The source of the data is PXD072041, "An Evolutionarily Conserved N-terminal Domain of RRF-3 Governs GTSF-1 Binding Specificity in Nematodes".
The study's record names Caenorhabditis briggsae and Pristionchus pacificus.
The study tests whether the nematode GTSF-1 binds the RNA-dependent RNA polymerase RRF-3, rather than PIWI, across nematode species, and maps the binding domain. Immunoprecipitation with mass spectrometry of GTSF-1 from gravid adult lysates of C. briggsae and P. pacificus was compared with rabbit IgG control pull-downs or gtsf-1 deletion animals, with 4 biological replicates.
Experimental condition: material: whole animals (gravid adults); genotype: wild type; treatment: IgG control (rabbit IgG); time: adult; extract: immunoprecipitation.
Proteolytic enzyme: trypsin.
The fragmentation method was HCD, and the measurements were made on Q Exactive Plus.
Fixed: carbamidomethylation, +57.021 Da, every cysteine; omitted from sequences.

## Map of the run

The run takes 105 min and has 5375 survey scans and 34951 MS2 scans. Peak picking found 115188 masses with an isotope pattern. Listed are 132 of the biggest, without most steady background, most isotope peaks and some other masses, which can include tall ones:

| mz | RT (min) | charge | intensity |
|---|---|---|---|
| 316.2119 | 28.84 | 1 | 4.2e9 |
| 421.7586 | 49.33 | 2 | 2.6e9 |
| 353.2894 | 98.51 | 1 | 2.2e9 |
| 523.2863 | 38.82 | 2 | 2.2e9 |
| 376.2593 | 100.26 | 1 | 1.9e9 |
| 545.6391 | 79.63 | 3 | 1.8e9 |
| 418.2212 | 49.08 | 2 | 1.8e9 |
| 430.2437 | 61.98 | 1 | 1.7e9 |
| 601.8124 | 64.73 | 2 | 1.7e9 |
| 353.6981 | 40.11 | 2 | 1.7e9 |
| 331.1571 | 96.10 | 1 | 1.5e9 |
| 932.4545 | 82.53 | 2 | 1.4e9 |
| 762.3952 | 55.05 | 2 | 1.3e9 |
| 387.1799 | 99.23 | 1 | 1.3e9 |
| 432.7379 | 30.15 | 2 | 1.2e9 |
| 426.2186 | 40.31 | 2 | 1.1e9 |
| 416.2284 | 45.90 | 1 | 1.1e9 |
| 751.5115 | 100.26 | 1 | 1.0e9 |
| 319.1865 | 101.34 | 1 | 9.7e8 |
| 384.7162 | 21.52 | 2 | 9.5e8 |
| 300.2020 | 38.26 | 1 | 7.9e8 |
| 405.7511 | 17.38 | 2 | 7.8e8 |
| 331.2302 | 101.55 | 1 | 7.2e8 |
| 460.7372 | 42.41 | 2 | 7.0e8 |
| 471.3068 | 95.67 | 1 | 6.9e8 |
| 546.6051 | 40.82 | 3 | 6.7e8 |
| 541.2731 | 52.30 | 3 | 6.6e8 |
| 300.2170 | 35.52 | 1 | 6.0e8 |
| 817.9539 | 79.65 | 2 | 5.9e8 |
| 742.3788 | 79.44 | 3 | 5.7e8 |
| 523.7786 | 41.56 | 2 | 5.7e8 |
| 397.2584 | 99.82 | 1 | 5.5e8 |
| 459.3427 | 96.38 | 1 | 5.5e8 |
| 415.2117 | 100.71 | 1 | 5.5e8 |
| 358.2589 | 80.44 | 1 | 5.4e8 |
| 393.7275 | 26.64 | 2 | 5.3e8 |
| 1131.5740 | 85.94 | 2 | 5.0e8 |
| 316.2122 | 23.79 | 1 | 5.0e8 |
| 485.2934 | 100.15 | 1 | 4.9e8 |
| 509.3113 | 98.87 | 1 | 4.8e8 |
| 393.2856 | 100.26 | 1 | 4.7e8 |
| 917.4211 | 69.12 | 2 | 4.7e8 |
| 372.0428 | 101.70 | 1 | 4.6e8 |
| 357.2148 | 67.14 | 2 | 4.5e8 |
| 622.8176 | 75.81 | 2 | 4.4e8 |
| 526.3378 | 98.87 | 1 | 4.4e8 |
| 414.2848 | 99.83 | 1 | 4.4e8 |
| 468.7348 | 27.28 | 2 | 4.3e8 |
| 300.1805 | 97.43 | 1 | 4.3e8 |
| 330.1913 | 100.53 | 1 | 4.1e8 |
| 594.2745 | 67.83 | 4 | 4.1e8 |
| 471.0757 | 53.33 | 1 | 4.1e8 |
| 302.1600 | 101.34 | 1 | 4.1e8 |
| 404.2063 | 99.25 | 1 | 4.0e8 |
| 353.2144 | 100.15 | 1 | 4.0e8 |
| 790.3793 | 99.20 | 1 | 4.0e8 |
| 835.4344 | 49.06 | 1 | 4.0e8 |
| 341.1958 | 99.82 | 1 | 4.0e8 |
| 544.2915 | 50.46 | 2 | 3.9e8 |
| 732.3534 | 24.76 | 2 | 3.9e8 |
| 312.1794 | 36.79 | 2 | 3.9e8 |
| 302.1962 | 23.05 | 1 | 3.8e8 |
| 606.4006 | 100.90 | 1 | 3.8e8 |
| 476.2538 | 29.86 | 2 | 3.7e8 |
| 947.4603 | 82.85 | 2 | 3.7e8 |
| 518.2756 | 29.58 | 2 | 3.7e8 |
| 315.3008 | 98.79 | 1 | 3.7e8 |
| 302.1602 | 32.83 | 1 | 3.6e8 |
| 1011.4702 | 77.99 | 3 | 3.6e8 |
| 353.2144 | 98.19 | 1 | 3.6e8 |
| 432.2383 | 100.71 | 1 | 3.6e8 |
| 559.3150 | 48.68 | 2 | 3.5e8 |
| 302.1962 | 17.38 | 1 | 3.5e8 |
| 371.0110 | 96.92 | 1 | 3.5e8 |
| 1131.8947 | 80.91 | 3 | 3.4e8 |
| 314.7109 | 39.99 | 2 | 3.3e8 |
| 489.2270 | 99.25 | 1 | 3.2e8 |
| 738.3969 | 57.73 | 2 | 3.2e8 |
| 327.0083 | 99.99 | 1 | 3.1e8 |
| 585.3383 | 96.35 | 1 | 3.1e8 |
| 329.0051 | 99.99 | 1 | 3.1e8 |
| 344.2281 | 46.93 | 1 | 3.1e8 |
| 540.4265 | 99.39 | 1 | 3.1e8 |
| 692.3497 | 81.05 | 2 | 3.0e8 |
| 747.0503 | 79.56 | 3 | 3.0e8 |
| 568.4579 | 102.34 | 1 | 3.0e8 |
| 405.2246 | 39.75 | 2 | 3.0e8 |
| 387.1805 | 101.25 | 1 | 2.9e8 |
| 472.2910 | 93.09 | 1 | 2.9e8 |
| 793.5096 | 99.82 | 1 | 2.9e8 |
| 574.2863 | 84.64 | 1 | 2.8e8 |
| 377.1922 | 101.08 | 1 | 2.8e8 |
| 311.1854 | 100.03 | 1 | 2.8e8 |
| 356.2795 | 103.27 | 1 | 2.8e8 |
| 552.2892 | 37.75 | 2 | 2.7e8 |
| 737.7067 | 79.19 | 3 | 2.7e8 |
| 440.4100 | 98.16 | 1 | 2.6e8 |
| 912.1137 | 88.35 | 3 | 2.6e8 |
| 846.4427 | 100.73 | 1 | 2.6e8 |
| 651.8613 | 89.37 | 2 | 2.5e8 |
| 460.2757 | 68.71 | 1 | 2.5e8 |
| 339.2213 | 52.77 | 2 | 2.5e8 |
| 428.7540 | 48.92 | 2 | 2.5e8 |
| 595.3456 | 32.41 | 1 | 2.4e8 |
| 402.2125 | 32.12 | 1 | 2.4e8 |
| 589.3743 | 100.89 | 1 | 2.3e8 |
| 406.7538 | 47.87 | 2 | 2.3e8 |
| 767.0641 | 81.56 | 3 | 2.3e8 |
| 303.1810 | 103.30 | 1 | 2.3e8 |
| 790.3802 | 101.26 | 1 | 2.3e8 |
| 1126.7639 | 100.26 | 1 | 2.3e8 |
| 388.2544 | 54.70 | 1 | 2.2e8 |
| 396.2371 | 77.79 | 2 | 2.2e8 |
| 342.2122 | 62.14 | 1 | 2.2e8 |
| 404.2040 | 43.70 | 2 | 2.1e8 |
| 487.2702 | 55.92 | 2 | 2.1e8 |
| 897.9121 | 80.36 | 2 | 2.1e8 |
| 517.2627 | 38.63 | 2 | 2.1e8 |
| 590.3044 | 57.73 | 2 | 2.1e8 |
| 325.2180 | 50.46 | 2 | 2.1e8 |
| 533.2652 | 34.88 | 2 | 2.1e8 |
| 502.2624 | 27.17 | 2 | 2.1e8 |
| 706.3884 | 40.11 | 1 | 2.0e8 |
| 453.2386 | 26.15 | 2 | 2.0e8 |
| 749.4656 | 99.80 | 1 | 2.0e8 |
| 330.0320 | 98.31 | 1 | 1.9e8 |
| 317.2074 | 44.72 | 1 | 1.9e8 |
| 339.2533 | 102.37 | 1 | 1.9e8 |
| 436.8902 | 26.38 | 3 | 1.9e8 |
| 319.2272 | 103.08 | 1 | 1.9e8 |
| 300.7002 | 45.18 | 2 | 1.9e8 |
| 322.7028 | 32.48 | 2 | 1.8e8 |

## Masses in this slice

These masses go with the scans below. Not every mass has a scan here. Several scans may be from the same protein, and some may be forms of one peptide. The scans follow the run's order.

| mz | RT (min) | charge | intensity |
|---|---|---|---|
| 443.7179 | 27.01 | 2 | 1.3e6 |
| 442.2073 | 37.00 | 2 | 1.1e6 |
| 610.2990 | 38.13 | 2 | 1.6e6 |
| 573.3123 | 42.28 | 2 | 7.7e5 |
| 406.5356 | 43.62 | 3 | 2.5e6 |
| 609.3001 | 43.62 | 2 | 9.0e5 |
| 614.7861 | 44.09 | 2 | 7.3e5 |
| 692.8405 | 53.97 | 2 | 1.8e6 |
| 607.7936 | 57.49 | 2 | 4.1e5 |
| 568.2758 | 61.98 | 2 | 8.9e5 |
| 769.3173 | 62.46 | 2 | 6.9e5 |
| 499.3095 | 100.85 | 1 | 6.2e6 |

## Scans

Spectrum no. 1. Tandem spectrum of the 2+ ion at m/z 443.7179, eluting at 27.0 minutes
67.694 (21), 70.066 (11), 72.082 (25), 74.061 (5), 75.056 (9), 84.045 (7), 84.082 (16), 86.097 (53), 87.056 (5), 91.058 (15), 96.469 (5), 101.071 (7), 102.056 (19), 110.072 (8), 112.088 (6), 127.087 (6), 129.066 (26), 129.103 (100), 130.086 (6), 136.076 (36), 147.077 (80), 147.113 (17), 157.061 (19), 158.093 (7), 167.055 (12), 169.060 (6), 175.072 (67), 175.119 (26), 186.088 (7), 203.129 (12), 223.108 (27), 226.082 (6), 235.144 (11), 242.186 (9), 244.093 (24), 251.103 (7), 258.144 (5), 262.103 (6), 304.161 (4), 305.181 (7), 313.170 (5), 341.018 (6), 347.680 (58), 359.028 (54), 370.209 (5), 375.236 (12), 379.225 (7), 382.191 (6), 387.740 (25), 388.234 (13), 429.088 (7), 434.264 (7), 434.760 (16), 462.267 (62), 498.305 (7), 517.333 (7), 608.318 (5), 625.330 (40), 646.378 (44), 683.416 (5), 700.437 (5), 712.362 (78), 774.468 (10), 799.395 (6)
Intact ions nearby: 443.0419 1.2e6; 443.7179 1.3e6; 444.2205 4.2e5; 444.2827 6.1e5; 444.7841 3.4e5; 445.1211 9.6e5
Candidate: SSSYSSLR, probability 0.99
Ion assignments: y1 (175.12) | y3 (375.24) | y4 (462.27) | y5 (625.33) | y5^2 (313.17) | y6 (712.36) | y7 (799.40) | b2 (175.07) | b3 (262.10) | y1-NH3 (158.09) | y5-H2O^2 (304.16) | y6-H2O^2 (347.68) | b2-H2O (157.06) | b3-H2O (244.09) | a2 (147.08) | internal SY-CO (223.11) | internal SY (251.10) | imm. L/I (86.10) | imm. R-NH3 (112.09) | imm. Y (136.08)

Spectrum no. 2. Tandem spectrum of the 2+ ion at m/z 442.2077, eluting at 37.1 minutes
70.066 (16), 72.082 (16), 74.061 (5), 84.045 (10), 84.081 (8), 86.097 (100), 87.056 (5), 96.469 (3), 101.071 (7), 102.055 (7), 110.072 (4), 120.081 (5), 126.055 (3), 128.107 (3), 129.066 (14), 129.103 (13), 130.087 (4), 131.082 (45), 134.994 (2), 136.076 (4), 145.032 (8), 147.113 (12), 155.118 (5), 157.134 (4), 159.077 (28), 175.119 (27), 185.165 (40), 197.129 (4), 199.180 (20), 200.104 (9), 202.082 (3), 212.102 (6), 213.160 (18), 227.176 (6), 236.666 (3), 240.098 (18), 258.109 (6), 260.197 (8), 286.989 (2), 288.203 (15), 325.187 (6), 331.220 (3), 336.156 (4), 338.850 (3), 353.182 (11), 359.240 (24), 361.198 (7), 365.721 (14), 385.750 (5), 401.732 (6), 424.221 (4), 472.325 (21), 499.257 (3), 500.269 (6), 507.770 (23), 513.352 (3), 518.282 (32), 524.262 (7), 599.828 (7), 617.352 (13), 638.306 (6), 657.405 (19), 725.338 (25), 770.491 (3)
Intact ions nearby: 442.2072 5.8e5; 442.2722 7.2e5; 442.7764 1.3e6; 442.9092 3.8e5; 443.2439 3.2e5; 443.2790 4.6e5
Candidate: SASNYWR, probability 0.98
Ion assignments: y1 (175.12) | y2 (361.20) | y3 (524.26) | y4 (638.31) | y5 (725.34) | b2 (159.08) | a2 (131.08) | imm. N (87.06) | imm. Y (136.08)

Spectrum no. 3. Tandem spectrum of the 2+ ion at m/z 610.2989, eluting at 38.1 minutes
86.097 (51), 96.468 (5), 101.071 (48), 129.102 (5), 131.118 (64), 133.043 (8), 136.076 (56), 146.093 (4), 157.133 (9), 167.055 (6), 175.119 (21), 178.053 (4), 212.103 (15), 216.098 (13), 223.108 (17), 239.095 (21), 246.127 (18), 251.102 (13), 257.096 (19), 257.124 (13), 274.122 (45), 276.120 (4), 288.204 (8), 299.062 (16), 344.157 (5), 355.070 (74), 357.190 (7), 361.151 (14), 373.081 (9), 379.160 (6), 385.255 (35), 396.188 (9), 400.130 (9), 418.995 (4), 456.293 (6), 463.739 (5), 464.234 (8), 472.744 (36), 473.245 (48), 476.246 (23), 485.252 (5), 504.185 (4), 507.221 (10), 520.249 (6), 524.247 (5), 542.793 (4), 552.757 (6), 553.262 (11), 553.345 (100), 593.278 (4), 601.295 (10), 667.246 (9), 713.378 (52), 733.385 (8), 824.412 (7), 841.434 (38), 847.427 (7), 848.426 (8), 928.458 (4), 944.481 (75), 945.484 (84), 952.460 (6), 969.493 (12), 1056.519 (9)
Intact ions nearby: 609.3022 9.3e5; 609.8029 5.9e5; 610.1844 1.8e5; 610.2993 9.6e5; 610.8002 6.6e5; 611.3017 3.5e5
Candidate: YSQQCPAPLR, probability 0.99
Ion assignments: y1 (175.12) | y2 (288.20) | y3 (385.26) | y4 (456.29) | y5 (553.35) | y6 (713.38) | y6^2 (357.19) | y7 (841.43) | y8 (969.49) | y8^2 (485.25) | y9 (1056.52) | b2 (251.10) | b3 (379.16) | b4 (507.22) | b5 (667.25) | y7-NH3 (824.41) | y8-NH3 (952.46) | y9-NH3^2 (520.25) | b3-H2O (361.15) | a2 (223.11) | prec-H2O^2 (601.30) | internal SQQ (344.16) | internal SQQC (504.19) | imm. L/I (86.10) | imm. Q (101.07) | imm. C(cam) (133.04) | imm. Y (136.08)

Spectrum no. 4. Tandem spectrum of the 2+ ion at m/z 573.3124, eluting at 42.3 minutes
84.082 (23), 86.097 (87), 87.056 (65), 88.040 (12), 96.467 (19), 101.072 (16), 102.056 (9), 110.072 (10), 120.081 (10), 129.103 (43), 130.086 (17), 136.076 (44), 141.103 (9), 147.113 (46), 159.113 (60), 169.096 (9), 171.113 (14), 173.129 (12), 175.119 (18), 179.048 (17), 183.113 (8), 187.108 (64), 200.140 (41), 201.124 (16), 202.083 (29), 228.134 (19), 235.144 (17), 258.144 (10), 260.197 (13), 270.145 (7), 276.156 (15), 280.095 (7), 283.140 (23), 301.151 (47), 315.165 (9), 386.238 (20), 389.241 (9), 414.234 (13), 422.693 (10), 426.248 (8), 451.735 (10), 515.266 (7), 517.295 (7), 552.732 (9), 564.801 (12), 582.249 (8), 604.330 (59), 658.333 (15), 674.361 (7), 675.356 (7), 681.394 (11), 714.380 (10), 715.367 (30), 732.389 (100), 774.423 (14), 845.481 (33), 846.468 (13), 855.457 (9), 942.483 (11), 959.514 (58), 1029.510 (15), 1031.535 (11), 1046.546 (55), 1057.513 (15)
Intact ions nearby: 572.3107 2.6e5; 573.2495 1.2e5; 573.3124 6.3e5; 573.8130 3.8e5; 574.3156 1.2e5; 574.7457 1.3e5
Candidate: VSNIQSQLEK, probability 0.99
Ion assignments: y1 (147.11) | y2 (276.16) | y3 (389.24) | y4 (517.30) | y5 (604.33) | y6 (732.39) | y7 (845.48) | y8 (959.51) | y9 (1046.55) | b2 (187.11) | b3 (301.15) | b4 (414.23) | y1-H2O (129.10) | y1-NH3 (130.09) | y2-H2O (258.14) | y6-H2O (714.38) | y6-NH3 (715.37) | y8-NH3 (942.48) | y9-NH3 (1029.51) | y9-NH3^2 (515.27) | b2-H2O (169.10) | b3-H2O (283.14) | a2 (159.11) | a4 (386.24) | prec-NH3^2 (564.80) | internal NI-CO (200.14) | internal SN (202.08) | internal NI (228.13) | internal SNI (315.17) | imm. K-NH3 (84.08) | imm. L/I (86.10) | imm. N (87.06) | imm. Q (101.07) | imm. E (102.06)

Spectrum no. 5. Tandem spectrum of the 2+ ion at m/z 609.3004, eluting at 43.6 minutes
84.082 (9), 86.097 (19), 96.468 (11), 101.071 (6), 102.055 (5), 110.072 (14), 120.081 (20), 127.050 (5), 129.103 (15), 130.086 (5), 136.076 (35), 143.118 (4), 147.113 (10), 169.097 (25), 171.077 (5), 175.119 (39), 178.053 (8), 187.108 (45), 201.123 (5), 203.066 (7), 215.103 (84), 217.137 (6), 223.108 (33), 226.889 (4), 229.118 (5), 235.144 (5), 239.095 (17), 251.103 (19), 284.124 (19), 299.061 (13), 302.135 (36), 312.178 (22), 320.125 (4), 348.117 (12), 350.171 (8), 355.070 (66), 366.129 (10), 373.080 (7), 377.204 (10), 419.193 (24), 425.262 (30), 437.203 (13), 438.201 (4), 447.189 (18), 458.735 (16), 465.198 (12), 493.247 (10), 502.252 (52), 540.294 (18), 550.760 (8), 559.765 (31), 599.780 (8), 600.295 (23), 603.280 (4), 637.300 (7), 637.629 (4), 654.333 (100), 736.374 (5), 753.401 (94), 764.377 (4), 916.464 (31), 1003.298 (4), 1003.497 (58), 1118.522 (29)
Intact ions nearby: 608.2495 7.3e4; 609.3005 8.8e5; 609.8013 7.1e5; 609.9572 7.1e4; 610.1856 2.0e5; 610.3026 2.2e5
Candidate: VDSYVNDLHR, probability 0.99
Ion assignments: y1 (175.12) | y2 (312.18) | y3 (425.26) | y4 (540.29) | y5 (654.33) | y6 (753.40) | y6^2 (377.20) | y7 (916.46) | y7^2 (458.74) | y8 (1003.50) | y8^2 (502.25) | y9 (1118.52) | y9^2 (559.77) | b2 (215.10) | b3 (302.14) | b4 (465.20) | y5-NH3 (637.30) | y6-NH3 (736.37) | y8-H2O^2 (493.25) | y9-H2O^2 (550.76) | b3-H2O (284.12) | b4-H2O (447.19) | a2 (187.11) | a4 (437.20) | prec-H2O^2 (600.30) | internal DL-CO (201.12) | internal DS (203.07) | internal SY-CO (223.11) | internal DL (229.12) | internal SY (251.10) | internal DSY-H2O (348.12) | internal SYV (350.17) | internal DSY (366.13) | imm. L/I (86.10) | imm. H (110.07) | imm. Y (136.08)

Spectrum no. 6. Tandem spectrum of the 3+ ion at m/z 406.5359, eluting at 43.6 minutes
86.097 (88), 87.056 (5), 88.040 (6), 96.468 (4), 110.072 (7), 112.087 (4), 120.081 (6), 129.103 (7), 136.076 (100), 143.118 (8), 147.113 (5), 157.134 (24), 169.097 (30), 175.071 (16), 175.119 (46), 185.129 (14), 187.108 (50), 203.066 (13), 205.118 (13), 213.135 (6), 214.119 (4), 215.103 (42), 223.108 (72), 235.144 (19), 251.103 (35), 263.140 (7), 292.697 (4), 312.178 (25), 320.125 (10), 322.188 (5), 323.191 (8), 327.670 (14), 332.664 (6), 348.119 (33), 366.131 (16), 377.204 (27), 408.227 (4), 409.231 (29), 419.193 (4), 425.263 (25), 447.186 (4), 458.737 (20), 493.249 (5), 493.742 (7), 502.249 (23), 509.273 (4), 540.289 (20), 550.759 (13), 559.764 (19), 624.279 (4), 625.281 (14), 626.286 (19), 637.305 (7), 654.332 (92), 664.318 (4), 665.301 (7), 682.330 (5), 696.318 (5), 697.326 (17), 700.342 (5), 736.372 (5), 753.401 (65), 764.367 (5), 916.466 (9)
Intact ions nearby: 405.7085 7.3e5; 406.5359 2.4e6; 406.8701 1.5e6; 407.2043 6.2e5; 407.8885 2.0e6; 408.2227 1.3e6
The same neutral mass as scan 5, at another charge and at about the same time. Recurring here: that scan's y4, y5, y6, y6^2, y7, y7^2, y8^2 and y9^2.
Candidate: VDSYVNDLHR, probability 0.99
Ion assignments: y1 (175.12) | y2 (312.18) | y3 (425.26) | y3^2 (213.14) | y4 (540.29) | y5 (654.33) | y5^2 (327.67) | y6 (753.40) | y6^2 (377.20) | y7 (916.47) | y7^2 (458.74) | y8^2 (502.25) | y9^2 (559.76) | b2 (215.10) | y5-NH3 (637.31) | y6-NH3 (736.37) | y8-H2O^2 (493.25) | y8-NH3^2 (493.74) | y9-H2O^2 (550.76) | b4-H2O (447.19) | a2 (187.11) | internal DS-CO (175.07) | internal DS (203.07) | internal VN (214.12) | internal SY-CO (223.11) | internal YV-CO (235.14) | internal SY (251.10) | internal YV (263.14) | internal DSY-H2O (348.12) | internal DSY (366.13) | imm. L/I (86.10) | imm. N (87.06) | imm. D (88.04) | imm. H (110.07) | imm. R-NH3 (112.09) | imm. Y (136.08)

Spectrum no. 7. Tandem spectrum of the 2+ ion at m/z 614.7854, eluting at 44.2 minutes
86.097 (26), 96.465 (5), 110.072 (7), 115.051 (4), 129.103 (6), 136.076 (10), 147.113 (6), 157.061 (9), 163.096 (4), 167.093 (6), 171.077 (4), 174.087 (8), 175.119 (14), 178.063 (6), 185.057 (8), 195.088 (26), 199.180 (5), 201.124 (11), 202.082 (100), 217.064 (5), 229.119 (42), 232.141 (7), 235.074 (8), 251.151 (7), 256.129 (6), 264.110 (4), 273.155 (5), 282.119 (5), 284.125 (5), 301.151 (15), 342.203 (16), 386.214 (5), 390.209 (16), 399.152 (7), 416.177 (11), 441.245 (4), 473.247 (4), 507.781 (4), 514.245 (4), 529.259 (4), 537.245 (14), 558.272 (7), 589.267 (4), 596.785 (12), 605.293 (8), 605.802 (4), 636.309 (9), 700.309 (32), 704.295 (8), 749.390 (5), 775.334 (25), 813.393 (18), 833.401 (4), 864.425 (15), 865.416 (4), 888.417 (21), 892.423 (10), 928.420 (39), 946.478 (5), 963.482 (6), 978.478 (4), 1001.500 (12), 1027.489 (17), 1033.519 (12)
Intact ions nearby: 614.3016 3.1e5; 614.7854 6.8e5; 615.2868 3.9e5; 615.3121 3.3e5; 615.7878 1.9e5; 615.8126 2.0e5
Candidate: SNVDLYM[+15.9949]GTGR, probability 0.99
Ion assignments: y1 (175.12) | y2 (232.14) | y4 (390.21) | y5 (537.25) | y6 (700.31) | y7 (813.39) | y8 (928.42) | y9 (1027.49) | y9^2 (514.25) | b2 (202.08) | b3 (301.15) | b4 (416.18) | b5 (529.26) | y5-CH4SO (473.25) | y6-CH4SO (636.31) | y7-CH4SO (749.39) | y8-CH4SO (864.43) | b2-NH3 (185.06) | b3-NH3 (284.13) | b4-NH3 (399.15) | a2 (174.09) | a3 (273.16) | internal DL-CO (201.12) | internal DL (229.12) | imm. L/I (86.10) | imm. Y (136.08)

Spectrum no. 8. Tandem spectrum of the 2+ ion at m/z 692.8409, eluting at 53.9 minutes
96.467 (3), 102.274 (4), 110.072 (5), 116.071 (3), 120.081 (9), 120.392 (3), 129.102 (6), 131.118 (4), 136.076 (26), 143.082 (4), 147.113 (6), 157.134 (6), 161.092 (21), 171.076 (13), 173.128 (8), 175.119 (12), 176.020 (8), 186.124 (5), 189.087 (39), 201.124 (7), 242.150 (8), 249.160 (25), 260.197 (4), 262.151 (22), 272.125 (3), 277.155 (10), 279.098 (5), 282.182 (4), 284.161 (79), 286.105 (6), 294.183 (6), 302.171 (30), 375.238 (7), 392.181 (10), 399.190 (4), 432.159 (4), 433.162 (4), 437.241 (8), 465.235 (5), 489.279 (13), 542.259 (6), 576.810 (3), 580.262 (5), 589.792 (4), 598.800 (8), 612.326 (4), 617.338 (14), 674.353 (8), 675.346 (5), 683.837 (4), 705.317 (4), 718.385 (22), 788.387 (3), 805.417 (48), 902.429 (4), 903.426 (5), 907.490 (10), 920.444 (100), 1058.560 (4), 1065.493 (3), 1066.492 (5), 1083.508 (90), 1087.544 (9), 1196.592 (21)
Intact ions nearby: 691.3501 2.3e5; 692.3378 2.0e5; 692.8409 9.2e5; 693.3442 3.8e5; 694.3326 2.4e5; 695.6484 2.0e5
Candidate: TSLYDSTQNLSR, probability 0.99
Ion assignments: y1 (175.12) | y2 (262.15) | y3 (375.24) | y4 (489.28) | y5 (617.34) | y6 (718.39) | y7 (805.42) | y8 (920.44) | y9 (1083.51) | y9^2 (542.26) | y10 (1196.59) | y10^2 (598.80) | b2 (189.09) | b3 (302.17) | b4 (465.24) | b5 (580.26) | y7-NH3 (788.39) | y8-H2O (902.43) | y8-NH3 (903.43) | y9-H2O (1065.49) | y10-H2O^2 (589.79) | b2-H2O (171.08) | b3-H2O (284.16) | a2 (161.09) | a4 (437.24) | prec-H2O^2 (683.84) | internal SL-CO (173.13) | internal SL (201.12) | internal LY-CO (249.16) | internal LY (277.16) | internal YD (279.10) | internal LYD (392.18) | imm. Y (136.08) | y9-H2O 13C (1066.49)

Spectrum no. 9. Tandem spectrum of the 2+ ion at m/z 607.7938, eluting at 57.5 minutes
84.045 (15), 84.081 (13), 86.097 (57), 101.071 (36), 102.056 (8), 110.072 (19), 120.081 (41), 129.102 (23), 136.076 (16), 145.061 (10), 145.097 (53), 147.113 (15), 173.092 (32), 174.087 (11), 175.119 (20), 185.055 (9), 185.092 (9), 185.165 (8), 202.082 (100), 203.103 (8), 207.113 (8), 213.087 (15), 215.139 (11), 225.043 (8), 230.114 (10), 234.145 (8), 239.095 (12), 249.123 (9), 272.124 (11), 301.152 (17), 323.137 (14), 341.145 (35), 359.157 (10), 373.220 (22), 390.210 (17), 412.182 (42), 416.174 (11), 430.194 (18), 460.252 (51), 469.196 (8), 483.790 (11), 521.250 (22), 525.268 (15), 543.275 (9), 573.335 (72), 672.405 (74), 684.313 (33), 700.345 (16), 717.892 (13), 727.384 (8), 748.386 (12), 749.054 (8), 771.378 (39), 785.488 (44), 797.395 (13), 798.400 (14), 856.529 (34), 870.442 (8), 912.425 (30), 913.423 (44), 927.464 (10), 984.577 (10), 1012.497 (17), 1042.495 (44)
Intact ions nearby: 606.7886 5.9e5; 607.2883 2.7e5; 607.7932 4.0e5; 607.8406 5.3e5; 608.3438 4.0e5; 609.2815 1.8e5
Candidate: SNVDLYMGTGR isolated at M+2, probability 0.99
Ion assignments: y1 (175.12) | y4 (390.21) | y5 (521.25) | y6 (684.31) | y7 (797.40) | y8 (912.43) | b2 (202.08) | b3 (301.15) | b4 (416.17) | b2-NH3 (185.06) | a2 (174.09) | imm. L/I (86.10) | imm. Y (136.08) | y7 13C (798.40) | y8 13C (913.42)

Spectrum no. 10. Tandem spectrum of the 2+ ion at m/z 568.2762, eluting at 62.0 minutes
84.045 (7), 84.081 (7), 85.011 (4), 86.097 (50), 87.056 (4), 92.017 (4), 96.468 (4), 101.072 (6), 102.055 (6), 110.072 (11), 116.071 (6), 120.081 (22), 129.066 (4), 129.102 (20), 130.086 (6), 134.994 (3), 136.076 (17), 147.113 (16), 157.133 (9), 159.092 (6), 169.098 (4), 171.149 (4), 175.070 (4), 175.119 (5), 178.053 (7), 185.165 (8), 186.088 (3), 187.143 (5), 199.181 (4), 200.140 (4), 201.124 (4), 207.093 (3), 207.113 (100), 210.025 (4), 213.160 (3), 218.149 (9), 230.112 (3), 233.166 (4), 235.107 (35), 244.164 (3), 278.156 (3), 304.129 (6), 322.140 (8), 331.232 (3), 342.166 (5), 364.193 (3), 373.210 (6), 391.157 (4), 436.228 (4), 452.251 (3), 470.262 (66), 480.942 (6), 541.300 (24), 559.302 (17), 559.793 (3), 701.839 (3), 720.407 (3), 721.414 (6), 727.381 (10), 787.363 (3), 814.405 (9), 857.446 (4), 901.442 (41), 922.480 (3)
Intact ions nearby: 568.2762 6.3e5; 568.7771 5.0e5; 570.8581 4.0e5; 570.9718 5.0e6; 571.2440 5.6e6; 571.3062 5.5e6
Candidate: SFSSWAPPEK, probability 0.99
Ion assignments: y1 (147.11) | y3 (373.21) | y4 (470.26) | y5 (541.30) | y6 (727.38) | y6^2 (364.19) | y7 (814.41) | y8 (901.44) | b2 (235.11) | b3 (322.14) | y1-H2O (129.10) | y1-NH3 (130.09) | y4-H2O (452.25) | b3-H2O (304.13) | b4-H2O (391.16) | a2 (207.11) | internal AP (169.10) | internal SS (175.07) | imm. E-H2O (84.05) | imm. K-NH3 (84.08) | imm. E (102.06) | imm. F (120.08) | imm. W (159.09)

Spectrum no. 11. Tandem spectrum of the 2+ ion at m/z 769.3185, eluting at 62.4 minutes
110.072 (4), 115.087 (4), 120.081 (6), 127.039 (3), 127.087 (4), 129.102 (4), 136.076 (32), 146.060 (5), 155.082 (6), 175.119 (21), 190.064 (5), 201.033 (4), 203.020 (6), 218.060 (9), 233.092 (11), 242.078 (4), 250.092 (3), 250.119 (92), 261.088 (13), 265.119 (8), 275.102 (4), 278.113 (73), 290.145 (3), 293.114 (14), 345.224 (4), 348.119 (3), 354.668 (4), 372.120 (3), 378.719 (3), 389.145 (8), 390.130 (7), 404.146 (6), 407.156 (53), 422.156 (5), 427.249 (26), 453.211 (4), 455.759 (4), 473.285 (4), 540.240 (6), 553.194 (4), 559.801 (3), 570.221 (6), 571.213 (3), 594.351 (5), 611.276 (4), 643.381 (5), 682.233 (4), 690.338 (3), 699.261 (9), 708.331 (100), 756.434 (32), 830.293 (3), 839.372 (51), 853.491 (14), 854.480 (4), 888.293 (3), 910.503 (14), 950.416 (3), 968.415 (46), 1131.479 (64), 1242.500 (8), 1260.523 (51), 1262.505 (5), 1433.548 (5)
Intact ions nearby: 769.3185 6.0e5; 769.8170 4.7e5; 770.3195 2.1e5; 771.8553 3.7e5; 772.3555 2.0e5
Candidate: NYEYEMPASYDR, probability 0.99
Ion assignments: y1 (175.12) | y2 (290.15) | y3 (453.21) | y4 (540.24) | y5 (611.28) | y6 (708.33) | y6^2 (354.67) | y7 (839.37) | y8 (968.42) | y9 (1131.48) | y10 (1260.52) | b2 (278.11) | b3 (407.16) | b4 (570.22) | b5 (699.26) | b6 (830.29) | y10-H2O (1242.50) | b2-NH3 (261.09) | b3-H2O (389.15) | b3-NH3 (390.13) | b4-NH3 (553.19) | b5-NH3 (682.23) | a2 (250.12) | internal YE-CO (265.12) | internal YE-H2O (275.10) | internal YE (293.11) | internal EYE-H2O (404.15) | internal EYE (422.16) | imm. Y (136.08)

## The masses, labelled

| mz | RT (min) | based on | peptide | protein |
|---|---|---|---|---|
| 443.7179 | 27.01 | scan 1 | SSSYSSLR | Uncharacterized protein (A0A2A6CGN5) |
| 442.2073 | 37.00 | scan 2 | SASNYWR | Uncharacterized protein (A0A2A6CGN5) |
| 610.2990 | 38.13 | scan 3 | YSQQCPAPLR | Uncharacterized protein (A0A2A6CGN5) |
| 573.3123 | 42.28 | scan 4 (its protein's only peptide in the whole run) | VSNIQSQLEK | ATP-dependent RNA helicase (A0A8R1Z5Z3) (rests on one peptide) |
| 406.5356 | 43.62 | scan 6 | VDSYVNDLHR | Uncharacterized protein (A0A2A6CGN5) |
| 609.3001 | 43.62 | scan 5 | VDSYVNDLHR | Uncharacterized protein (A0A2A6CGN5) |
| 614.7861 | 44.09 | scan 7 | SNVDLYM[+15.9949]GTGR | Uncharacterized protein (A0A2A6CGN5) |
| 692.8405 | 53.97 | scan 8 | TSLYDSTQNLSR | Uncharacterized protein (A0A2A6CGN5) |
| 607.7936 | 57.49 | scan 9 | SNVDLYMGTGR isolated at M+2 | Uncharacterized protein (A0A2A6CGN5) |
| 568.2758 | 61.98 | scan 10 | SFSSWAPPEK | Uncharacterized protein (A0A2A6CGN5) |
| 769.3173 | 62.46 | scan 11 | NYEYEMPASYDR | Uncharacterized protein (A0A2A6CGN5) |
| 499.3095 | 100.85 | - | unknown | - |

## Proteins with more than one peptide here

- Scans 1, 2, 3, 5, 6, 7, 8, 9, 10 and 11: 8 peptides of Uncharacterized protein (WBGene00102280, A0A2A6CGN5, Pristionchus pacificus). These scans cover residues 642-651, 722-738, 781-792, 797-807, 811-832 and 920-927 of its 944 residues.